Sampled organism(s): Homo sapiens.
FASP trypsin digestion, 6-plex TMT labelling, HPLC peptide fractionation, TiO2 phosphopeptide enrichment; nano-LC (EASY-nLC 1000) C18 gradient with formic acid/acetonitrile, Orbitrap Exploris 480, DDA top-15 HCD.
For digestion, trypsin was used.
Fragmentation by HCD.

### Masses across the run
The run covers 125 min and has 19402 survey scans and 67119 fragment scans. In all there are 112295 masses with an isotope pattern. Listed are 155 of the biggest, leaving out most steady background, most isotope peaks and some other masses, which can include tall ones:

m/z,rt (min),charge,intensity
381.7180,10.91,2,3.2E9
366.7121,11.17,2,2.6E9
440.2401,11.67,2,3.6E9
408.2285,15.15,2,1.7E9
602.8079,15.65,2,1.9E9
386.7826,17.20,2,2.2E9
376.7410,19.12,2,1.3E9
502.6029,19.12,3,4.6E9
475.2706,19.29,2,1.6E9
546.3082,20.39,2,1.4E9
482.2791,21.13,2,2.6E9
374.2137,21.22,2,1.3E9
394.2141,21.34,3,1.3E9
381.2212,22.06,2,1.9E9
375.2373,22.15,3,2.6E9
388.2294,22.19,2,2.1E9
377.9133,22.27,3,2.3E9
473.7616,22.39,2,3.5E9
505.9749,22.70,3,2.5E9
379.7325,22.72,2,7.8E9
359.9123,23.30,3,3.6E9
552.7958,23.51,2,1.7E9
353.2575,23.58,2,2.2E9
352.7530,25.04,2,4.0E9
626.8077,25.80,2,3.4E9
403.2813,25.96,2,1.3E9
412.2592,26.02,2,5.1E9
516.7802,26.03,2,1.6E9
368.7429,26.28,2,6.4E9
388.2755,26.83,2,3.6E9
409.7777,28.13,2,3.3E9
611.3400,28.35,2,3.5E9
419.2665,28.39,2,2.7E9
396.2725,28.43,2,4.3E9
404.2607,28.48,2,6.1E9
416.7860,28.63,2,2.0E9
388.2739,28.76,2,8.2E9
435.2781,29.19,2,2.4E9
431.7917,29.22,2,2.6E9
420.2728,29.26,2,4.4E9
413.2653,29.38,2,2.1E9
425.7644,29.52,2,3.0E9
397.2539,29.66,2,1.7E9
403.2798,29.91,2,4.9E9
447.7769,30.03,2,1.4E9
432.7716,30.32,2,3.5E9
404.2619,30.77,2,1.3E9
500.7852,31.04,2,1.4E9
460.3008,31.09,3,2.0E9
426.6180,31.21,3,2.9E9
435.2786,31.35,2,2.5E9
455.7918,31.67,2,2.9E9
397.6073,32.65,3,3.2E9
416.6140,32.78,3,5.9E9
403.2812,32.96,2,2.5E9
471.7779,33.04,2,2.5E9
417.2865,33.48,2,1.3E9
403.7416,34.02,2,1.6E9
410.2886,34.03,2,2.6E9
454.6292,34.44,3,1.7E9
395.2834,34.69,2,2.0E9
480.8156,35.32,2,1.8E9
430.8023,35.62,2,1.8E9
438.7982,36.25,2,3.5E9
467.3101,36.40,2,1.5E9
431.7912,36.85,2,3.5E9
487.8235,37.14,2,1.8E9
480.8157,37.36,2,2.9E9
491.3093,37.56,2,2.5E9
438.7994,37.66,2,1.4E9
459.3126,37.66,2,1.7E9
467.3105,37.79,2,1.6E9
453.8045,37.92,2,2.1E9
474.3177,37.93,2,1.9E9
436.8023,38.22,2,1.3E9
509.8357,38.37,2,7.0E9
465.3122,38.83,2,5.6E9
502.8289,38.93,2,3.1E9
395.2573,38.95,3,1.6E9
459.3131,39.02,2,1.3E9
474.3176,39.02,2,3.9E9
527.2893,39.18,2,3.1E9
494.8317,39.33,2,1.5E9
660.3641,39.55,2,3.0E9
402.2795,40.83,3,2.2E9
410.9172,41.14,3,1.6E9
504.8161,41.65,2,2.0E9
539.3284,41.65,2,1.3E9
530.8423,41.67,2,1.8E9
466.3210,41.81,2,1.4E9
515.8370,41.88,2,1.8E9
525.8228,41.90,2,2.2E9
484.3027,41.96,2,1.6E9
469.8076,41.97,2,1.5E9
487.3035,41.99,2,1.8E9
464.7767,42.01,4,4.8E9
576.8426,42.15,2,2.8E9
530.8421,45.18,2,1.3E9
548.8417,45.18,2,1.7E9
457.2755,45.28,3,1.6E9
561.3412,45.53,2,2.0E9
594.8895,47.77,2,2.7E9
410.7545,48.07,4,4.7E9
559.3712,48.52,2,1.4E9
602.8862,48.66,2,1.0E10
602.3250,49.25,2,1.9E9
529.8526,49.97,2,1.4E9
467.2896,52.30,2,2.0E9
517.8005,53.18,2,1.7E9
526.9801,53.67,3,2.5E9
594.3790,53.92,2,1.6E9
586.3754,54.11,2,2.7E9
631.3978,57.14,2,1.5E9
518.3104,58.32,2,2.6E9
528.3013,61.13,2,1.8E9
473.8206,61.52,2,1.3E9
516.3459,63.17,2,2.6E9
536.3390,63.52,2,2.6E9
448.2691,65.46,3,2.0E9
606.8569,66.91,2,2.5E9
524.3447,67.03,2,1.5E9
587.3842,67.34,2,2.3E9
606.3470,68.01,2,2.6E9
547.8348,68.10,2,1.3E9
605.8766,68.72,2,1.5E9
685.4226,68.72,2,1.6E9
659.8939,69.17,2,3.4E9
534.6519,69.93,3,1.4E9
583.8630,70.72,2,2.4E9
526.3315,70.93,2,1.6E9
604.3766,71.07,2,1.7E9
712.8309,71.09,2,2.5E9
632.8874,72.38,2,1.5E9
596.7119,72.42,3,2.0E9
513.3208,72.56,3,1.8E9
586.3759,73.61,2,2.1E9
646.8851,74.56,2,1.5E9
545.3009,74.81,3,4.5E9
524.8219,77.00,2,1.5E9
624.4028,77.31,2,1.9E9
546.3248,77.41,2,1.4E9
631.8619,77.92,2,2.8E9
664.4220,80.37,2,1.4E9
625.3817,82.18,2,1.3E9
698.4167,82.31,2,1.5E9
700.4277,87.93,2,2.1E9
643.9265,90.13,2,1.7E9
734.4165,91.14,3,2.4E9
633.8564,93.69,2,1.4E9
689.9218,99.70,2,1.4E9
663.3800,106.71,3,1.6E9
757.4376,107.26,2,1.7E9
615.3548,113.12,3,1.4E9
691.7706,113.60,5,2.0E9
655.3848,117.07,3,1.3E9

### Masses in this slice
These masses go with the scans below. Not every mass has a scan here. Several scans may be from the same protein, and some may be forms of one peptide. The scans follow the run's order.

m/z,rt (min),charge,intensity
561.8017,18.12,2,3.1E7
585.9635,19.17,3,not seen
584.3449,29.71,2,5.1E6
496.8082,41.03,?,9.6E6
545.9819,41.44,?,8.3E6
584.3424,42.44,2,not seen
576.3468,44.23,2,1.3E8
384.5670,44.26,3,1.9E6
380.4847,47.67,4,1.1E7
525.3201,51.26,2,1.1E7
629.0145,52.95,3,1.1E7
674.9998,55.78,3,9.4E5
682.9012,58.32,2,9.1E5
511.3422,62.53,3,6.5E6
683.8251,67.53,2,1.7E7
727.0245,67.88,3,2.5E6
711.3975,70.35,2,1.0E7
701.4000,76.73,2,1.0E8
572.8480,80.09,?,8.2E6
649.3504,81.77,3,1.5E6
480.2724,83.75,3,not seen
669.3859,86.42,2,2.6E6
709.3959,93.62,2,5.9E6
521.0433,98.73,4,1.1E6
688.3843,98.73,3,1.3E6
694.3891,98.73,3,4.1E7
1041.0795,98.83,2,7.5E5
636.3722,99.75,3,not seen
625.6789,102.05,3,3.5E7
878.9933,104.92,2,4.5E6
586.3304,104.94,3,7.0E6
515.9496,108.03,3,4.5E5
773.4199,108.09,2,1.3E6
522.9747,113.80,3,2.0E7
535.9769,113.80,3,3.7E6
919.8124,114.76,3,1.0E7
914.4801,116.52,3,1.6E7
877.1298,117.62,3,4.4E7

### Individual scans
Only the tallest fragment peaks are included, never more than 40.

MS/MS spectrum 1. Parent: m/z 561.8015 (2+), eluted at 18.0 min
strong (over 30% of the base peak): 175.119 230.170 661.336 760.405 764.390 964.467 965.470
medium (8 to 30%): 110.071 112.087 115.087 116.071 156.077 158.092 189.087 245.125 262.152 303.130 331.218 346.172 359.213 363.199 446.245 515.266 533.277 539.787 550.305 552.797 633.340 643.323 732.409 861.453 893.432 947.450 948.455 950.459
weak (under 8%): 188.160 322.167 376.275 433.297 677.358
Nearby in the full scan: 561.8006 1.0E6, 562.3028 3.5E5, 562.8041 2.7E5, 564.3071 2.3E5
Assignment: (+229.16)-ESSQVTSR
Certainty: 0.99
Fragment annotation: imm. R-NH3 = 112.087; y1-NH3 = 158.092; y1 = 175.119; int. TS = 189.087; tag ion = 230.170; y2-NH3 = 245.125; y2 = 262.152; int. SSQ = 303.130; a1 = 331.218; y3-NH3 = 346.172; b1 = 359.213; y3 = 363.199; b2 = 446.245; b3-H2O = 515.266; b3 = 533.277; precursor-H2O^2 = 552.797; a4 = 633.340; b4-H2O = 643.323; b4 = 661.336; y6 = 677.358; a5 = 732.409; b5 = 760.405; y7 = 764.390; b6 = 861.453

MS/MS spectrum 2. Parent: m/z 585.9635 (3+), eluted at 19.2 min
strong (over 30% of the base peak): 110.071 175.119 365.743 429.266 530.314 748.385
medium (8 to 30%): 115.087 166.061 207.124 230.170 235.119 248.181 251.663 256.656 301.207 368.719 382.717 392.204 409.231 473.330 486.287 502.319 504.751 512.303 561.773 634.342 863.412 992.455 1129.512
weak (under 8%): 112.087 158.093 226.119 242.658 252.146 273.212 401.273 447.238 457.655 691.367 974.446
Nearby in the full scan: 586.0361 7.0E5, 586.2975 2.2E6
Assignment: (+229.16)-AQTPHEDGGPQPHR
Certainty: 0.99
Fragment annotation: imm. H = 110.071; imm. R-NH3 = 112.087; y1-NH3 = 158.093; y1 = 175.119; int. PH-CO = 207.124; int. PQ = 226.119; tag ion = 230.170; int. PH = 235.119; a1 = 273.212; b1 = 301.207; b5^2 = 382.717; y3-NH3 = 392.204; a2 = 401.273; y3 = 409.231; b2 = 429.266; b6^2 = 447.238; a3 = 502.319; b7^2 = 504.751; b3-H2O = 512.303; b3 = 530.314; b9^2 = 561.773; y5 = 634.342; y6 = 691.367; y7 = 748.385; y8 = 863.412; y9-H2O = 974.446; y9 = 992.455; y10 = 1129.512

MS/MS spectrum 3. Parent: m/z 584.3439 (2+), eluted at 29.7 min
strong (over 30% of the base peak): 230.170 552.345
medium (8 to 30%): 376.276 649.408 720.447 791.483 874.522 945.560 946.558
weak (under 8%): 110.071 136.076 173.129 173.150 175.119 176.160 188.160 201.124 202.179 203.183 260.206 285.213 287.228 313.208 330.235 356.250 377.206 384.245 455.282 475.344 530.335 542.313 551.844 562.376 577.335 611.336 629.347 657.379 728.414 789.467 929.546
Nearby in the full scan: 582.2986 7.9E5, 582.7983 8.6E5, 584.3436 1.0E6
Assignment: (+229.16)-M(+15.99)AASSVK(+229.16)
Certainty: 0.99
Fragment annotation: tag ion = 230.170; y1 = 376.276; b1 = 377.206; b2-CH4SO = 384.245; b3-CH4SO = 455.282; y2 = 475.344; b4-CH4SO = 542.313; precursor-CH4SO^2 = 552.345; y3 = 562.376; b5-CH4SO = 629.347; y4 = 649.408; y5 = 720.447; b6-CH4SO = 728.414; y6 = 791.483

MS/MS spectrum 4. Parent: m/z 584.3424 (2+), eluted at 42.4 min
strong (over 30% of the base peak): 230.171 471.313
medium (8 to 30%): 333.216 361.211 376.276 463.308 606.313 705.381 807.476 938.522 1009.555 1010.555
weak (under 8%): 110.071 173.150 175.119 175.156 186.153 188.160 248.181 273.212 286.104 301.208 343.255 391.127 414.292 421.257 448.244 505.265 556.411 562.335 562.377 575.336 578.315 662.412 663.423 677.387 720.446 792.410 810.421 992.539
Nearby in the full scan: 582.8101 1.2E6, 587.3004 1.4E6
Assignment: (+229.16)-MSGTVSK(+229.16)
Certainty: 0.99
Fragment annotation: tag ion = 230.171; a1 = 333.216; b1 = 361.211; y1 = 376.276; b2 = 448.244; y2 = 463.308; b3 = 505.265; y3 = 562.377; precursor-H2O^2 = 575.336; a4 = 578.315; b4 = 606.313; y4 = 663.423; a5 = 677.387; b5 = 705.381; y5 = 720.446; b6 = 792.410; y6 = 807.476

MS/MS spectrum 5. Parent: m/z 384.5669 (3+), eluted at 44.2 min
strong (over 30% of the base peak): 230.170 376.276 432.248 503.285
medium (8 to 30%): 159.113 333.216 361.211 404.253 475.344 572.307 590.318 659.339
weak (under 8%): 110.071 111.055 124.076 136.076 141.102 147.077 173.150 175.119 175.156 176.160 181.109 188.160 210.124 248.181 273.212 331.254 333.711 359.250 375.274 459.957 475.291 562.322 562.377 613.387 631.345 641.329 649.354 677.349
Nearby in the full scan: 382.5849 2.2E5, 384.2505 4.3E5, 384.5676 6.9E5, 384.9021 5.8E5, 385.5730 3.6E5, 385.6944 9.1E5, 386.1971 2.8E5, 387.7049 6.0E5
Relative to scan 3, the neutral mass is about 15.99 Da lighter. Recurring here: scan 3's y1, y2 and y3. Moved by the same mass: scan 3's b1 to 361.211.
Assignment: (+229.16)-MAASSVK(+229.16)
Certainty: 0.99
Fragment annotation: tag ion = 230.170; a1 = 333.216; y1-NH3 = 359.250; b1 = 361.211; y1 = 376.276; a2 = 404.253; b2 = 432.248; a3 = 475.291; y2 = 475.344; b3 = 503.285; a4 = 562.322; y3 = 562.377; b4-H2O = 572.307; b4 = 590.318; a5 = 649.354; b5-H2O = 659.339; b5 = 677.349

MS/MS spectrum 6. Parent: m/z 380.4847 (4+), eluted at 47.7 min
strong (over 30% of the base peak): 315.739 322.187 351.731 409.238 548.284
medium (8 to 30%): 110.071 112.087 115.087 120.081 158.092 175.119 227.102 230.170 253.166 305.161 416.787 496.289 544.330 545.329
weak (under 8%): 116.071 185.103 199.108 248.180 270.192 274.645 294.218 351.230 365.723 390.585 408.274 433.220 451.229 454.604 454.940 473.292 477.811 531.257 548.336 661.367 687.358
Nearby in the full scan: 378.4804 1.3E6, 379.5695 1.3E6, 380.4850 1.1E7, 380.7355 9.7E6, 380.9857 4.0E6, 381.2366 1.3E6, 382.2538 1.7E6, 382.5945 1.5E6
Assignment: (+229.16)-K(+229.16)DIRPEFR
Certainty: 0.99
Fragment annotation: imm. R-NH3 = 112.087; imm. F = 120.081; y1-NH3 = 158.092; y1 = 175.119; int. PE-CO = 199.108; int. PE = 227.102; tag ion = 230.170; int. IR = 270.192; y4^2 = 274.645; b1^2 = 294.218; y2-NH3 = 305.161; y2 = 322.187; b2^2 = 351.731; b3^2 = 408.274; y6^2 = 409.238; y3-H2O = 433.220; y3 = 451.229; b4-NH3^2 = 477.811; int. IRPE = 496.289; y4-NH3 = 531.257; y4 = 548.284; y5-NH3 = 687.358

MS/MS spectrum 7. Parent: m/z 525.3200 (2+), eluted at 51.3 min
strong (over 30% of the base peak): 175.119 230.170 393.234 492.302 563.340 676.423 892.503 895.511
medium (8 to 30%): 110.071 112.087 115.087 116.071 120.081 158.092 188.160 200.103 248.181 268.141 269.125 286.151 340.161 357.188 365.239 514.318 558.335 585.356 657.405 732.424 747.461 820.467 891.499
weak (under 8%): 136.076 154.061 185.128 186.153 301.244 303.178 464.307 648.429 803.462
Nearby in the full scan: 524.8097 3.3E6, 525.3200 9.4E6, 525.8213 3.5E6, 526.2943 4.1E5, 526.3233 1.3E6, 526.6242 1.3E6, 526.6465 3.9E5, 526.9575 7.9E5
Assignment: no reliable match

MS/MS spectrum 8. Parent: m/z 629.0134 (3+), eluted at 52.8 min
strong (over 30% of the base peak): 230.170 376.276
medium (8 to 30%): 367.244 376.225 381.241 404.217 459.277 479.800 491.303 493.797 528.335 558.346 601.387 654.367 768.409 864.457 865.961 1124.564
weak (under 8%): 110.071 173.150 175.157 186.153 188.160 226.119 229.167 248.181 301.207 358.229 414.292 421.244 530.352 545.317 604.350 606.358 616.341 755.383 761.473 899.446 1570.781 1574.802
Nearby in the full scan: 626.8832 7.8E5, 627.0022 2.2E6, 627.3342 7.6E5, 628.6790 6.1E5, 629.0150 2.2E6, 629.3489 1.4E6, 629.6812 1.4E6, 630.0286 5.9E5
Assignment: [+229.1629]-C[+71.0371]K[+229.1629]PQMNYDK[+229.1629]
Certainty: 0.90
Fragment annotation: tag ion = 230.170; a1 = 376.225; y1 = 376.276; b2^2 = 381.241; b1 = 404.217; y2 = 491.303; b4^2 = 493.797; b6^2 = 616.341; y3 = 654.367; b8^2 = 755.383; b2 = 761.473; y4 = 768.409; y5 = 899.446; y7 = 1124.564

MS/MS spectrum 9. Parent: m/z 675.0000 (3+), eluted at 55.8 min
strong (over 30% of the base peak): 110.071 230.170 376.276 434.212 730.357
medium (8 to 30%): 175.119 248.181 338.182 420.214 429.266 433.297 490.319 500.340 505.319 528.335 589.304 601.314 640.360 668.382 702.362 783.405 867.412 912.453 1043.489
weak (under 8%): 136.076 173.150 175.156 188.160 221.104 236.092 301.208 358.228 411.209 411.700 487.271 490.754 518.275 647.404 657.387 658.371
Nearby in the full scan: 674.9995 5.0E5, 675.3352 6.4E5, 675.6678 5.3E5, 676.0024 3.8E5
Assignment: (+229.16)-QENEHLMEDYEK(+229.16)
Certainty: 0.99
Fragment annotation: imm. H = 110.071; imm. Y = 136.076; tag ion = 230.170; b1 = 358.228; y1 = 376.276; b5^2 = 434.212; b2 = 487.271; b6^2 = 490.754; y2 = 505.319; b3 = 601.314; y3 = 668.382; a4 = 702.362; b4 = 730.357; y4 = 783.405; b5 = 867.412; y5 = 912.453; y6 = 1043.489

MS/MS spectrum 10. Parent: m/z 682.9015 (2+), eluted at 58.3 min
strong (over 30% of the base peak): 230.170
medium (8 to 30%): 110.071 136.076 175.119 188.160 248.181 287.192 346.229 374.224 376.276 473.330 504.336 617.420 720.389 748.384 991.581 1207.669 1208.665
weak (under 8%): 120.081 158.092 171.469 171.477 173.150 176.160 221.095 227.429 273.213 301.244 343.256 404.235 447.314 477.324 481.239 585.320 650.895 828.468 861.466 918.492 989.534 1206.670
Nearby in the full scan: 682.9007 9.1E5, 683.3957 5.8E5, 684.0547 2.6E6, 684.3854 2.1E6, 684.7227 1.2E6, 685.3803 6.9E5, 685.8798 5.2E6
Assignment: (+229.16)-GSPGGYLGAK(+229.16)
Certainty: 0.99
Fragment annotation: imm. Y = 136.076; tag ion = 230.170; b1 = 287.192; a2 = 346.229; b2 = 374.224; y1 = 376.276; y2 = 447.314; y3 = 504.336; b5 = 585.320; y4 = 617.420; a6 = 720.389; b6 = 748.384; b7 = 861.466; b8 = 918.492; b9 = 989.534; y8 = 991.581

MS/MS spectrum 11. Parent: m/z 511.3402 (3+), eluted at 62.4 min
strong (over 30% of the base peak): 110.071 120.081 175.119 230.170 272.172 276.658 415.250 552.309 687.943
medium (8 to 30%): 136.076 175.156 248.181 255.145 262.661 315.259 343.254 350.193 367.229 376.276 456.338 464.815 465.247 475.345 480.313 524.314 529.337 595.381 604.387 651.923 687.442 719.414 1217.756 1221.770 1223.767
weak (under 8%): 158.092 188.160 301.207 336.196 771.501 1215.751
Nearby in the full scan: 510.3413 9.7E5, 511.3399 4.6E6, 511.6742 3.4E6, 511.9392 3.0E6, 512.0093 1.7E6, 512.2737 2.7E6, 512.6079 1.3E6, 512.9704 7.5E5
Assignment: (+229.16)-IIK(+229.16)N(+0.98)EVK(+229.16)
Certainty: 0.98
Fragment annotation: tag ion = 230.170; a1 = 315.259; b1 = 343.254; y1 = 376.276; b2 = 456.338; b4^2 = 464.815; y2 = 475.345; b5^2 = 529.337; y6^2 = 595.381; y3 = 604.387; y4 = 719.414

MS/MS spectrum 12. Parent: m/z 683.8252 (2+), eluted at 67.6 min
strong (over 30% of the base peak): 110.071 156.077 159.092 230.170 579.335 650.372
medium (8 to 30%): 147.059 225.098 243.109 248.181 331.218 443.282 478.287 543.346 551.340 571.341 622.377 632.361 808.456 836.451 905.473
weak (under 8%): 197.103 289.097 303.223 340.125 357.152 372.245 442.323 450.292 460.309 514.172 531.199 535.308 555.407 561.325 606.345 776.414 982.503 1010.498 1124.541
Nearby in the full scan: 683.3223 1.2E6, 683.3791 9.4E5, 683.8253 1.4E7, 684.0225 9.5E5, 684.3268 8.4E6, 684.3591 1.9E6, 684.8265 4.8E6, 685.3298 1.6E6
Assignment: [+229.1629]-TFTAWC[+71.0371]NSH
Certainty: 0.90
Fragment annotation: imm. H = 110.071; y1 = 156.077; imm. W = 159.092; y2-H2O = 225.098; tag ion = 230.170; y2 = 243.109; int. C[+71.0371]N = 289.097; a1 = 303.223; b1 = 331.218; y3-NH3 = 340.125; y3 = 357.152; a2 = 450.292; b2 = 478.287; y4-NH3 = 514.172; y4 = 531.199; a3 = 551.340; b3-H2O = 561.325; b3 = 579.335; a4 = 622.377; b4-H2O = 632.361; b4 = 650.372; a5 = 808.456; b5 = 836.451; a6 = 982.503; b6 = 1010.498; b7 = 1124.541

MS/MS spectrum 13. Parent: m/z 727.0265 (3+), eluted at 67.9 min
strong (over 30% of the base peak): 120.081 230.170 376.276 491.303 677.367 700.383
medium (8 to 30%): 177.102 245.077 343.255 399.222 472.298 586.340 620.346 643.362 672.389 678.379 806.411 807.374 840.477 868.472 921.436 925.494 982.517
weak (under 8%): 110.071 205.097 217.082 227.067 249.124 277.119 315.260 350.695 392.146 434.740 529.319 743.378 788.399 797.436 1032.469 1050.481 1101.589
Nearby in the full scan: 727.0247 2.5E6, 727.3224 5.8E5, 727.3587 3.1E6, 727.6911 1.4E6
Assignment: (+229.16)-LEGGGGPAGGFEDEGEDK(+229.16)
Certainty: 0.99
Fragment annotation: imm. F = 120.081; int. GF-CO = 177.102; int. GF = 205.097; int. ED-CO = 217.082; int. ED-H2O = 227.067; tag ion = 230.170; int. ED = 245.077; int. FE-CO = 249.124; int. FE = 277.119; a1 = 315.260; b1 = 343.255; y1 = 376.276; int. FED = 392.146; b2 = 472.298; y2 = 491.303; b3 = 529.319; b4 = 586.340; y3 = 620.346; b5 = 643.362; a6 = 672.389; y4 = 677.367; b6 = 700.383; y5-H2O = 788.399; b7 = 797.436; y5 = 806.411; a8 = 840.477; b8 = 868.472; y6 = 921.436; b9 = 925.494; b10 = 982.517; y7-H2O = 1032.469; y7 = 1050.481

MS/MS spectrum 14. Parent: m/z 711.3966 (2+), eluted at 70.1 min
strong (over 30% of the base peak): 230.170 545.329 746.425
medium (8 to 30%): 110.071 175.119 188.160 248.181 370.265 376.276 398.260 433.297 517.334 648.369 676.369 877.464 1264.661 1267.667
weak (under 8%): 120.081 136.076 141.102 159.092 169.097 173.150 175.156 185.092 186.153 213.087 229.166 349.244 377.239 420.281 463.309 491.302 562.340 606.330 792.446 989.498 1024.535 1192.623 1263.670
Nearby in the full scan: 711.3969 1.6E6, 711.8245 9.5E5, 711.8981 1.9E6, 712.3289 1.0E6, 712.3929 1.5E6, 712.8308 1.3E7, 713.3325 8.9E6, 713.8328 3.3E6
Assignment: (+229.16)-PAFMPSEGK(+229.16)
Certainty: 0.99
Fragment annotation: imm. F = 120.081; int. PS = 185.092; tag ion = 230.170; a2 = 370.265; y1 = 376.276; b2 = 398.260; y2 = 433.297; a3 = 517.334; b3 = 545.329; y3 = 562.340; b4 = 676.369; y5 = 746.425; y6 = 877.464; b7 = 989.498; y7 = 1024.535

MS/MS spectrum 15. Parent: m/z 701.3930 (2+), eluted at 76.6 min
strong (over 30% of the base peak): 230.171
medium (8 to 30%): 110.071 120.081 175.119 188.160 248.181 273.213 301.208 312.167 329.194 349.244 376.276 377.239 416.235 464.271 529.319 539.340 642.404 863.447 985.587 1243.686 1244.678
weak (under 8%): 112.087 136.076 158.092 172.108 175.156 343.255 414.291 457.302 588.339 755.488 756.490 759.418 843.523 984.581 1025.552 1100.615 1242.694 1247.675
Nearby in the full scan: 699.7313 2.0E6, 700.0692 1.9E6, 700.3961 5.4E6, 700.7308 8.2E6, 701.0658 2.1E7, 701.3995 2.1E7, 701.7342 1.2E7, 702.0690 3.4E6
Assignment: (+229.16)-FSLNGDYK(+229.16)
Certainty: 0.99
Fragment annotation: imm. F = 120.081; imm. Y = 136.076; tag ion = 230.171; a1 = 349.244; y1 = 376.276; b1 = 377.239; b2 = 464.271; y2 = 539.340; b6 = 863.447; y7 = 1025.552
Likely co-fragmented peptide: (+229.16)-ADLLLSTQPGR [z=2] - y1 = 175.119; y3 = 329.194; b2 = 416.235; b3 = 529.319; b4 = 642.404; b5 = 755.488; y9 = 984.581

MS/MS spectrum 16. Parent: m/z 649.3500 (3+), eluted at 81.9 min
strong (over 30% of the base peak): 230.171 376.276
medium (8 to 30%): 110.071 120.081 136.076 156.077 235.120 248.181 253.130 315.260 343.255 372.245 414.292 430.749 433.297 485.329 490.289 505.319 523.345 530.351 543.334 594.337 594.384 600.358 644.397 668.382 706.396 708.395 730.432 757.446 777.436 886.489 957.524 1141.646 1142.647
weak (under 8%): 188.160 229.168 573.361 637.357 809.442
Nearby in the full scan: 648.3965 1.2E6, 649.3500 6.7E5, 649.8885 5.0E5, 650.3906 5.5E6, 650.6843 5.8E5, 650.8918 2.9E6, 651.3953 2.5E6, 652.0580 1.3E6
Assignment: (+229.16)-M(+15.99)LFATPPSSTYEK(+229.16)
Certainty: 0.98
Fragment annotation: imm. F = 120.081; imm. Y = 136.076; tag ion = 230.171; y1 = 376.276; b2 = 490.289; y2 = 505.319; b3-CH4SO = 573.361; b3 = 637.357; b4-CH4SO = 644.397; y3 = 668.382; b4 = 708.395; b5 = 809.442

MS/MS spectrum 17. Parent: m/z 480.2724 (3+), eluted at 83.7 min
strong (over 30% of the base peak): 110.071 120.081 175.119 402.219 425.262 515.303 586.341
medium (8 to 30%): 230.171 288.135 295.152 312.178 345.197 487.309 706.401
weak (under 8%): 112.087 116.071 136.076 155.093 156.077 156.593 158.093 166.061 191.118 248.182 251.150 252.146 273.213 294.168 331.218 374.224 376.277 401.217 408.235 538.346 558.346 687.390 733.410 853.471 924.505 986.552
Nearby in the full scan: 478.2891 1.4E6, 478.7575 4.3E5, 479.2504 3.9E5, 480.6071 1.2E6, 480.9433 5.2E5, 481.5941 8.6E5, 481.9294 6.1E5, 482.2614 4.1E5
Assignment: (+229.16)-DGLAFN(-17.03)ALIHR
Certainty: 0.75
Fragment annotation: imm. H = 110.071; imm. R-NH3 = 112.087; imm. F = 120.081; y2^2 = 156.593; y1-NH3 = 158.093; y1 = 175.119; tag ion = 230.171; int. IH = 251.150; y2-H2O = 294.168; y2-NH3 = 295.152; y2 = 312.178; b1 = 345.197; a2 = 374.224; b2 = 402.219; y3-NH3 = 408.235; y3 = 425.262; a3 = 487.309; b3 = 515.303; y4 = 538.346; a4 = 558.346; b4 = 586.341; y6 = 706.401; b5 = 733.410; y7 = 853.471; y8 = 924.505

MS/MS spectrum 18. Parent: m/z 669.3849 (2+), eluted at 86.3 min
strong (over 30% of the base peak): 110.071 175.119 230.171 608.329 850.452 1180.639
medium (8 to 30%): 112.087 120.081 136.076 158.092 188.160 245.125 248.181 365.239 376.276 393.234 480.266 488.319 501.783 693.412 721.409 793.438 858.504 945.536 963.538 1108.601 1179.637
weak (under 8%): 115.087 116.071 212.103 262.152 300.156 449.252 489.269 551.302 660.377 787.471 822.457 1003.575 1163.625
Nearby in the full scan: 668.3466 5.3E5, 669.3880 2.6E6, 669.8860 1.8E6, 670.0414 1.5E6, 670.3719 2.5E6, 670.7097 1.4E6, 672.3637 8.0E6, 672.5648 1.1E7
Assignment: (+229.16)-YSAGLELLSR
Certainty: 0.99
Fragment annotation: imm. R-NH3 = 112.087; imm. Y = 136.076; y1-NH3 = 158.092; y1 = 175.119; tag ion = 230.171; y2-NH3 = 245.125; y2 = 262.152; int. GLE = 300.156; a1 = 365.239; b1 = 393.234; b2 = 480.266; y4 = 488.319; b3 = 551.302; b4 = 608.329; precursor-H2O^2 = 660.377; a5 = 693.412; b5 = 721.409; y7 = 787.471; a6 = 822.457; b6 = 850.452; y8 = 858.504; y9 = 945.536; b7 = 963.538

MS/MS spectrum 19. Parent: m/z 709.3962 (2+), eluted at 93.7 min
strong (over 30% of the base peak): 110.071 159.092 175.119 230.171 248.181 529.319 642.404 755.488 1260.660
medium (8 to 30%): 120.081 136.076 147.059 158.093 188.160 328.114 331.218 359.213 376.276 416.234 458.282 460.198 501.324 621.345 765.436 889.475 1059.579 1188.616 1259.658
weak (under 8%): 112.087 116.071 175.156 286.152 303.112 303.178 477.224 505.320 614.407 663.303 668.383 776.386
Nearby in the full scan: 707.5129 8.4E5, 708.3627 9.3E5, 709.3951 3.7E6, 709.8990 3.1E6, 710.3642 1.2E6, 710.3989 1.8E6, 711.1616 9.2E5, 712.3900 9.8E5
Assignment: [+229.1629]-EGLLLWC[+71.0371]QR
Certainty: 0.90
Fragment annotation: imm. R-NH3 = 112.087; y1-NH3 = 158.093; imm. W = 159.092; y1 = 175.119; tag ion = 230.171; y2-NH3 = 286.152; int. C[+71.0371]Q = 303.112; y2 = 303.178; a1 = 331.218; b1 = 359.213; b2 = 416.234; y3-NH3 = 460.198; y3 = 477.224; a3 = 501.324; b3 = 529.319; a4 = 614.407; b4 = 642.404; y4 = 663.303; b5 = 755.488; y5 = 776.386; y6 = 889.475; y8 = 1059.579

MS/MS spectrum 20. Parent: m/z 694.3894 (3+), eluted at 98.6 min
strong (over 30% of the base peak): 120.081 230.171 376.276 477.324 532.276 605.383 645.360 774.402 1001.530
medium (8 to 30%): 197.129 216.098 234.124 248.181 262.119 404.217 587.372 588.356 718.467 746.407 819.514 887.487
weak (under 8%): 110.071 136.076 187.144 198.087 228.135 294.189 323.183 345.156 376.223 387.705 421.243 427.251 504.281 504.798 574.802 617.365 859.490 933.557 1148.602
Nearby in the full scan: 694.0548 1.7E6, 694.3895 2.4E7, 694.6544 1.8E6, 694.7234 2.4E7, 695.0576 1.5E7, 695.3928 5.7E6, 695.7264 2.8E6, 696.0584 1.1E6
Assignment: [+229.1629]-C[+71.0371]QLEINFNTLQTK[+229.1629]
Certainty: 0.90
Fragment annotation: imm. F = 120.081; int. NT-H2O = 198.087; int. NT = 216.098; int. IN = 228.135; tag ion = 230.171; int. NF-CO = 234.124; int. NF = 262.119; y3-H2O^2 = 294.189; a1 = 376.223; y1 = 376.276; b1 = 404.217; y2 = 477.324; a2 = 504.281; b2 = 532.276; y3-H2O = 587.372; y3-NH3 = 588.356; y3 = 605.383; a3 = 617.365; b3 = 645.360; y4 = 718.467; a4 = 746.407; b4 = 774.402; y5 = 819.514; a5 = 859.490; b5 = 887.487; y6 = 933.557; b6 = 1001.530; b7 = 1148.602

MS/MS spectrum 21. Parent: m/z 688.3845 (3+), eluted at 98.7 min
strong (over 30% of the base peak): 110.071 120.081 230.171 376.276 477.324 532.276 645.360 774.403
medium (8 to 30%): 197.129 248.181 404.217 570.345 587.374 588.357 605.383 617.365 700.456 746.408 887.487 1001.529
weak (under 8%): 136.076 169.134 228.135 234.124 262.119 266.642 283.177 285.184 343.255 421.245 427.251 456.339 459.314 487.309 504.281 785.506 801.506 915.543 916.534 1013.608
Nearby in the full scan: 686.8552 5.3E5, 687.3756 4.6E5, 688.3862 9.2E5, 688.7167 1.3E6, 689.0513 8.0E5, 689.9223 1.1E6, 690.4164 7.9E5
Assignment: unassigned

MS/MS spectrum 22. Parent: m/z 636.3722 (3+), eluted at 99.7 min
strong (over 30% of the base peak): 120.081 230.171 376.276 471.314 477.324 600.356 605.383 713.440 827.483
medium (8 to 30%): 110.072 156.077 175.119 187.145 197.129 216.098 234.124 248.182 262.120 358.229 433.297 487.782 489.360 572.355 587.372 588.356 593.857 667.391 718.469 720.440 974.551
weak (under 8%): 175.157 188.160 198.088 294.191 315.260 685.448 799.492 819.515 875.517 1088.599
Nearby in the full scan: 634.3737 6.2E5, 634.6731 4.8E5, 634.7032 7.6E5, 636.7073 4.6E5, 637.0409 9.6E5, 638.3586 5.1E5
Relative to scan 20, the neutral mass is about 174.05 Da lighter. Recurring here: that scan's y1, y2, y3, y4 and y5. Shifted by that mass: that scan's b2 to 358.229 (b1 here), b3 to 471.314 (b2 here), b4 to 600.356 (b3 here), b5 to 713.440 (b4 here), b6 to 827.483 (b5 here).
Assignment: (+229.16)-QLEINFNTLQTK(+229.16)
Certainty: 0.99
Fragment annotation: imm. F = 120.081; int. NT-H2O = 198.088; int. NT = 216.098; tag ion = 230.171; int. NF-CO = 234.124; int. NF = 262.120; y3-H2O^2 = 294.191; b1 = 358.229; y1 = 376.276; b2 = 471.314; y2 = 477.324; a3 = 572.355; y3-H2O = 587.372; y3-NH3 = 588.356; b3 = 600.356; y3 = 605.383; a4 = 685.448; b4 = 713.440; y4 = 718.469; a5 = 799.492; y5 = 819.515; b5 = 827.483; b6 = 974.551; b7 = 1088.599

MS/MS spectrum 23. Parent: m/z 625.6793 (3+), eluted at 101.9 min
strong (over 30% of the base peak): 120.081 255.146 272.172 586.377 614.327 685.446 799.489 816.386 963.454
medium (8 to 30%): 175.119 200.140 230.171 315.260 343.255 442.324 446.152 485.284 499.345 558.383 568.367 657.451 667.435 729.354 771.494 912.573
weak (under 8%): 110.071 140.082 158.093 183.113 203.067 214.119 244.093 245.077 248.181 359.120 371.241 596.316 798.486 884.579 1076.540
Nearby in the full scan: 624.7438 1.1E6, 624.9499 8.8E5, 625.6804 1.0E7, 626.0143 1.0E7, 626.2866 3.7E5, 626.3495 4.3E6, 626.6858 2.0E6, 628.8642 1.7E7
Assignment: (+229.16)-LVGSVNLFSDENVPR
Certainty: 0.99
Fragment annotation: imm. F = 120.081; y1-NH3 = 158.093; y1 = 175.119; int. SD = 203.067; int. VN = 214.119; tag ion = 230.171; int. EN = 244.093; int. DE = 245.077; y2-NH3 = 255.146; y2 = 272.172; a1 = 315.260; b1 = 343.255; int. DEN = 359.120; y3 = 371.241; b2 = 442.324; int. SDEN = 446.152; y4 = 485.284; b3 = 499.345; a4 = 558.383; b4-H2O = 568.367; b4 = 586.377; y5-H2O = 596.316; y5 = 614.327; a5 = 657.451; b5-H2O = 667.435; b5 = 685.446; y6 = 729.354; a6 = 771.494; b6 = 799.489; y7 = 816.386; a7 = 884.579; b7 = 912.573; y8 = 963.454; y9 = 1076.540

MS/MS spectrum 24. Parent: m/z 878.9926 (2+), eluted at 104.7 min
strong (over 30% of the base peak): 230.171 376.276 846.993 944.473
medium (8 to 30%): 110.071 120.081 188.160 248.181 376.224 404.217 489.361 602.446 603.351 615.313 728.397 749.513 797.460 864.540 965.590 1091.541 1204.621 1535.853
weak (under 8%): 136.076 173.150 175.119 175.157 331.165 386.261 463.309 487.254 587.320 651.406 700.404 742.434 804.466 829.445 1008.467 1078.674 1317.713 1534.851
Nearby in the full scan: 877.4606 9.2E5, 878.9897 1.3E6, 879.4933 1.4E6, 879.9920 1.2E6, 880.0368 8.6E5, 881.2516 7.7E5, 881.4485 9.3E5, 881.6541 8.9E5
Assignment: [+229.1629]-C[+71.0371]M[+15.9949]QLTDFILK[+229.1629]
Certainty: 0.90
Fragment annotation: imm. F = 120.081; tag ion = 230.171; a1 = 376.224; y1 = 376.276; b1 = 404.217; b2-CH4SO = 487.254; y2 = 489.361; y3 = 602.446; b3-CH4SO = 615.313; b4-CH4SO = 728.397; y4 = 749.513; b5-CH4SO = 829.445; precursor-CH4SO^2 = 846.993; y5 = 864.540; b6-CH4SO = 944.473; y6 = 965.590; b6 = 1008.467; y7 = 1078.674; b7-CH4SO = 1091.541; b8-CH4SO = 1204.621; b9-CH4SO = 1317.713

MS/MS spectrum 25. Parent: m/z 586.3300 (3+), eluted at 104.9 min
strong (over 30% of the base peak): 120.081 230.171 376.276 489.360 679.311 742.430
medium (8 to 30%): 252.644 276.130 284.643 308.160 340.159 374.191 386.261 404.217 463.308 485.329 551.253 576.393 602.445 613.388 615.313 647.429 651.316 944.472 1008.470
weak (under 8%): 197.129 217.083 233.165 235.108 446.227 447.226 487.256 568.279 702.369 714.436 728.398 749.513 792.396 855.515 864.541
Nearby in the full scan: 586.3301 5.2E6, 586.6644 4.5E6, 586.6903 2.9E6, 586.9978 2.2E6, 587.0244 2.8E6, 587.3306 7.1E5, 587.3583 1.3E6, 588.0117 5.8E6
Same neutral mass as scan 24, in a different charge state and at about the same time. Shared peaks include that scan's b1, b6, y1, y2, y3, y4 and y5.
Assignment: [+229.1629]-C[+71.0371]M[+15.9949]QLTDFILK[+229.1629]
Certainty: 0.90
Fragment annotation: imm. F = 120.081; int. TD = 217.083; tag ion = 230.171; y1 = 376.276; b1 = 404.217; b2-CH4SO = 487.256; y2 = 489.360; b2 = 551.253; y3 = 602.445; b3-CH4SO = 615.313; a3 = 651.316; b3 = 679.311; b4-CH4SO = 728.398; y4 = 749.513; b4 = 792.396; y5 = 864.541; b6-CH4SO = 944.472; b6 = 1008.470
Likely co-fragmented peptide: (+229.16)-GVVQELQQAISK(+229.16) [z=3] - b2 = 386.261; y2 = 463.308; b3 = 485.329; y3 = 576.393; b4 = 613.388; y4 = 647.429; b5 = 742.430; b6 = 855.515

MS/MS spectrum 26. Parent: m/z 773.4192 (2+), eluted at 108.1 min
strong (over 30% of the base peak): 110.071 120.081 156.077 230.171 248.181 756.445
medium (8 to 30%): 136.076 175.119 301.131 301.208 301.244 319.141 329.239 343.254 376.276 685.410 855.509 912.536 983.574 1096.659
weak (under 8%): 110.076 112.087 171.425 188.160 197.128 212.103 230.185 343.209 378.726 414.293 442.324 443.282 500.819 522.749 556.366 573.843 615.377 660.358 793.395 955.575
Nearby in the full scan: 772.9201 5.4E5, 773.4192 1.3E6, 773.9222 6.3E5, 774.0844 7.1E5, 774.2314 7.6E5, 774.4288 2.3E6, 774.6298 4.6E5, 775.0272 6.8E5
Assignment: (+229.16)-VLNEAVGALMYH
Certainty: 0.99
Fragment annotation: imm. H = 110.071; imm. Y = 136.076; y1 = 156.077; tag ion = 230.171; y2-H2O = 301.131; a1 = 301.244; y2 = 319.141; b1 = 329.239; b2 = 442.324; b3 = 556.366; b4 = 685.410; b5 = 756.445; b6 = 855.509; b7 = 912.536; a8 = 955.575; b8 = 983.574; b9 = 1096.659

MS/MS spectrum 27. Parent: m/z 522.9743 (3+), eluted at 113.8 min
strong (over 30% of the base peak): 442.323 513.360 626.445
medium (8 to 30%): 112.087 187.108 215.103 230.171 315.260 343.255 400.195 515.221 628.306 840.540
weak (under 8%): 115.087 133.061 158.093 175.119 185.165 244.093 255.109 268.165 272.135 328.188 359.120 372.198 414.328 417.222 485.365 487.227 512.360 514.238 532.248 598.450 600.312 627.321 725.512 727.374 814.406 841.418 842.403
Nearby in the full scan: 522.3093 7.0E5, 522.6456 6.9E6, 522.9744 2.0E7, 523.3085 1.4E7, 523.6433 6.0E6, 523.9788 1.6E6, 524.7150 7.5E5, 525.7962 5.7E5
Assignment: no confident match

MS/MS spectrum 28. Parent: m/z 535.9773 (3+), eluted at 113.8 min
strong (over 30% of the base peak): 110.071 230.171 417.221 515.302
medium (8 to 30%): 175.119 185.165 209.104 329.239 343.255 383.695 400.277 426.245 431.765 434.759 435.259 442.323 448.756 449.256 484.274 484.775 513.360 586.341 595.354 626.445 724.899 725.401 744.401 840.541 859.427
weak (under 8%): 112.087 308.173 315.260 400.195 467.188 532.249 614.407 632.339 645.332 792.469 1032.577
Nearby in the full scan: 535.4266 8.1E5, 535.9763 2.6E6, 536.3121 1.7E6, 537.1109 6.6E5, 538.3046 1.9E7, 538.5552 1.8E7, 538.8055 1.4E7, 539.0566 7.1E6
Assignment: (+229.16)-LVAIVDVIDQNR with a sodium ion in place of a proton (+21.982 Da) (unlocalised)
Certainty: 0.90
Fragment annotation: imm. R-NH3 = 112.087; y1 = 175.119; tag ion = 230.171; a1 = 315.260; b1 = 343.255; y3-NH3 = 400.195; y3 = 417.221; b2 = 442.323; b3 = 513.360; y4 = 532.249; b4 = 626.445; y11^2 = 632.339; y5 = 645.332; y6 = 744.401

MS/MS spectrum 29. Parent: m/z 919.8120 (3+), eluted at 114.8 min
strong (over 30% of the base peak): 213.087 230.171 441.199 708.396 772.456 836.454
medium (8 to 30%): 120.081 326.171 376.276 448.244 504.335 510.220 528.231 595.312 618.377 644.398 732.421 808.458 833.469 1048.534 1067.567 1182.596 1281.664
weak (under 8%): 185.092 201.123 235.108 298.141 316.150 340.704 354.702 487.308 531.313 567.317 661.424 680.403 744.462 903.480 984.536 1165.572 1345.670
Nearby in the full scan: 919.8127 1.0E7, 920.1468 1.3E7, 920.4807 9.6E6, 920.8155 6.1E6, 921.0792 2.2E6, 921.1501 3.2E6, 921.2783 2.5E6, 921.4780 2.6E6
Assignment: (+229.16)-AM(+15.99)FLQPDLDSLVDFSTNNQK(+229.16)
Certainty: 0.99
Fragment annotation: imm. F = 120.081; int. PD-CO = 185.092; int. SL = 201.123; int. PD = 213.087; tag ion = 230.171; int. FS = 235.108; int. LDS-H2O = 298.141; int. LDS = 316.150; int. PDL = 326.171; y1 = 376.276; int. PDLD = 441.199; b2 = 448.244; y2-NH3 = 487.308; y2 = 504.335; int. PDLDS = 528.231; b3-CH4SO = 531.313; a3 = 567.317; b3 = 595.312; y3 = 618.377; b4-CH4SO = 644.398; a4 = 680.403; b4 = 708.396; y4 = 732.421; b5-CH4SO = 772.456; a5 = 808.458; y5 = 833.469; b5 = 836.454; y6-NH3 = 903.480; b7-CH4SO = 984.536; b7 = 1048.534; y7 = 1067.567; y8-NH3 = 1165.572; y8 = 1182.596; y9 = 1281.664; b10-H2O = 1345.670

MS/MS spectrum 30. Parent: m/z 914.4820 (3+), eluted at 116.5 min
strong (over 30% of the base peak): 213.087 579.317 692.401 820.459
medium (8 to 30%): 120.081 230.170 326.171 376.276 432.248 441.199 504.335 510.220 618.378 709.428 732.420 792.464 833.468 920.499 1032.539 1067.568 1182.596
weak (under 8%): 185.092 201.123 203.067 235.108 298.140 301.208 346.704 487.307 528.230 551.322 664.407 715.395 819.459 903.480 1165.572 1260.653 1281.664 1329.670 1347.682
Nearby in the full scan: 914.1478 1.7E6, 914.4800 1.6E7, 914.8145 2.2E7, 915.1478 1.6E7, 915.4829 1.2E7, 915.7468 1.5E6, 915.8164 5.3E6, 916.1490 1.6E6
Against scan 29, the neutral mass is about 15.99 Da lighter. Shared peaks include scan 29's y1, y2, y3, y4, y5, y7, y8 and y9. Moved by the same mass: scan 29's b2 to 432.248, b3 to 579.317, b4 to 692.401, b5 to 820.459, b7 to 1032.539.
Assignment: (+229.16)-AMFLQPDLDSLVDFSTNNQK(+229.16)
Certainty: 0.99
Fragment annotation: imm. F = 120.081; int. PD-CO = 185.092; int. SL = 201.123; int. DS = 203.067; int. PD = 213.087; tag ion = 230.170; int. FS = 235.108; b1 = 301.208; int. PDL = 326.171; y1 = 376.276; b2 = 432.248; int. PDLD = 441.199; y2-NH3 = 487.307; y2 = 504.335; int. PDLDS = 528.230; a3 = 551.322; b3 = 579.317; y3 = 618.378; a4 = 664.407; b4 = 692.401; y4-NH3 = 715.395; y4 = 732.420; a5 = 792.464; b5 = 820.459; y5 = 833.468; y6-NH3 = 903.480; y6 = 920.499; b7 = 1032.539; y7 = 1067.568; y8-NH3 = 1165.572; y8 = 1182.596; b9 = 1260.653; y9 = 1281.664; b10-H2O = 1329.670; b10 = 1347.682

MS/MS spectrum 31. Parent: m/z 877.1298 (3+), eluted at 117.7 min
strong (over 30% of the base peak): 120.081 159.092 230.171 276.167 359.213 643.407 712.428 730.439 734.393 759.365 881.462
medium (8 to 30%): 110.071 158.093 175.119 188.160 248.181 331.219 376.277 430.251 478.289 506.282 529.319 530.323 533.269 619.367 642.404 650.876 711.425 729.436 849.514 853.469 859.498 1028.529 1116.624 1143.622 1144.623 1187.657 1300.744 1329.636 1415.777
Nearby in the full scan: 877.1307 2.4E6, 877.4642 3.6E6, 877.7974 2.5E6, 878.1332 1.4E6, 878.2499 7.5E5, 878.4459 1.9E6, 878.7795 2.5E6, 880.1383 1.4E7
Assignment: (+229.16)-EFLDFFWDIAK(+229.16)PEQETR
Certainty: 0.99
Fragment annotation: imm. F = 120.081; y1-NH3 = 158.093; imm. W = 159.092; y1 = 175.119; tag ion = 230.171; y2 = 276.167; a1 = 331.219; b1 = 359.213; a2 = 478.289; b2 = 506.282; y4 = 533.269; b3 = 619.367; y9^2 = 650.876; b4 = 734.393; y6 = 759.365; a5 = 853.469; b5 = 881.462; b6 = 1028.529; y7 = 1116.624; y8 = 1187.657; y9 = 1300.744; b8 = 1329.636; y10 = 1415.777

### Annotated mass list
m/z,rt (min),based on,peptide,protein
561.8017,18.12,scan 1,(+229.16)-ESSQVTSR,VPS45
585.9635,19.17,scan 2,(+229.16)-AQTPHEDGGPQPHR,TRIM56
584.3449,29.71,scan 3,(+229.16)-M(+15.99)AASSVK(+229.16),MYBBP1A
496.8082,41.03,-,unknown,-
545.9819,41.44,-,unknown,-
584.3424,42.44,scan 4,(+229.16)-MSGTVSK(+229.16),VPS45
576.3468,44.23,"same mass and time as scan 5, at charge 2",(+229.16)-MAASSVK(+229.16),MYBBP1A
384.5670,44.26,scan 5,(+229.16)-MAASSVK(+229.16),MYBBP1A
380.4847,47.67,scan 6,(+229.16)-K(+229.16)DIRPEFR,NFIX
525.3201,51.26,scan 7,unknown,-
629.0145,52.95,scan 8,[+229.1629]-C[+71.0371]K[+229.1629]PQMNYDK[+229.1629],ERF (or a close relative)
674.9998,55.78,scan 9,(+229.16)-QENEHLMEDYEK(+229.16),ACTN4
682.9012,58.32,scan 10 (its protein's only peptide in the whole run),(+229.16)-GSPGGYLGAK(+229.16),NMT2 (rests on one peptide)
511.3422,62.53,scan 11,(+229.16)-IIK(+229.16)N(+0.98)EVK(+229.16),RPL14
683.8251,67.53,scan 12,[+229.1629]-TFTAWC[+71.0371]NSH,ACTN4 (or a close relative)
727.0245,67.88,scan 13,(+229.16)-LEGGGGPAGGFEDEGEDK(+229.16),ERF
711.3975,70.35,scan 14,(+229.16)-PAFMPSEGK(+229.16),ACTN4 (or a close relative)
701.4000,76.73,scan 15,(+229.16)-FSLNGDYK(+229.16),TRIM56
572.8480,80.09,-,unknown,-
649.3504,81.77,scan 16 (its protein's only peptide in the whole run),(+229.16)-M(+15.99)LFATPPSSTYEK(+229.16),RMDN1 (rests on one peptide)
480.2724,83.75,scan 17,(+229.16)-DGLAFN(-17.03)ALIHR (uncertain),"ACTN4 (or a close relative), if the peptide is right"
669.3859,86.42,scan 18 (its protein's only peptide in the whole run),(+229.16)-YSAGLELLSR,DTNBP1 (rests on one peptide)
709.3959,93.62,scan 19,[+229.1629]-EGLLLWC[+71.0371]QR,ACTN4 (or a close relative)
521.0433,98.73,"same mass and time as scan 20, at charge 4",[+229.1629]-C[+71.0371]QLEINFNTLQTK[+229.1629],ACTN4 (or a close relative)
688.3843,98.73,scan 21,unknown,-
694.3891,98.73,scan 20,[+229.1629]-C[+71.0371]QLEINFNTLQTK[+229.1629],ACTN4 (or a close relative)
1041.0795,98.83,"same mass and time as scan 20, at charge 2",[+229.1629]-C[+71.0371]QLEINFNTLQTK[+229.1629],ACTN4 (or a close relative)
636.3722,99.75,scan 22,(+229.16)-QLEINFNTLQTK(+229.16),ACTN4 (or a close relative)
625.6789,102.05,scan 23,(+229.16)-LVGSVNLFSDENVPR,MYBBP1A
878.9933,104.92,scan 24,[+229.1629]-C[+71.0371]M[+15.9949]QLTDFILK[+229.1629],RPL14
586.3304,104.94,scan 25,[+229.1629]-C[+71.0371]M[+15.9949]QLTDFILK[+229.1629],RPL14
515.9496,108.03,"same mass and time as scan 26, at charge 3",(+229.16)-VLNEAVGALMYH,CTBP1
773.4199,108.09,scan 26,(+229.16)-VLNEAVGALMYH,CTBP1
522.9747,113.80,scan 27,unknown,-
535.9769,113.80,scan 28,(+229.16)-LVAIVDVIDQNR with a sodium ion in place of a proton (+21.982 Da); the site is not settled,RPL14
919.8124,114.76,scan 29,(+229.16)-AM(+15.99)FLQPDLDSLVDFSTNNQK(+229.16),MYBBP1A
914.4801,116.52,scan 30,(+229.16)-AMFLQPDLDSLVDFSTNNQK(+229.16),MYBBP1A
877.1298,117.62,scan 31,(+229.16)-EFLDFFWDIAK(+229.16)PEQETR,MYBBP1A

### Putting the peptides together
- Scans 1 and 4: 2 peptides of Vacuolar protein sorting-associated protein 45 (VPS45, Q9NRW7). These scans cover residues 324-330 and 558-565 of its 570 residues.
- Scans 2 and 15: 2 peptides of E3 ubiquitin-protein ligase TRIM56 (TRIM56, Q9BRZ2). These scans cover residues 440-453 and 534-541 of its 755 residues.
- Scans 3, 5, 23, 29, 30 and 31: 4 peptides of Myb-binding protein 1A (MYBBP1A, Q9BQG0). These scans cover residues 34-50, 232-246, 253-259 and 412-431 of its 1328 residues.
- Scans 8 and 13: 2 peptides of ETS domain-containing transcription factor ERF (ERF, P50548). These scans cover residues 72-80 and 494-511 of its 548 residues. 1 of the peptides could also come from a close relative.
- Scans 9, 12, 14, 19, 20 and 22: 6 peptides of Alpha-actinin-4 (ACTN4, O43707). These scans cover residues 55-63, 167-175, 289-300, 351-363 and 370-378 of its 911 residues. 5 of the peptides could also come from a close relative. Scan 17 may belong here too.
- Scans 11, 24, 25 and 28: 3 peptides of Large ribosomal subunit protein eL14 (RPL14, P50914). These scans cover residues 24-35, 54-63 and 122-128 of its 215 residues.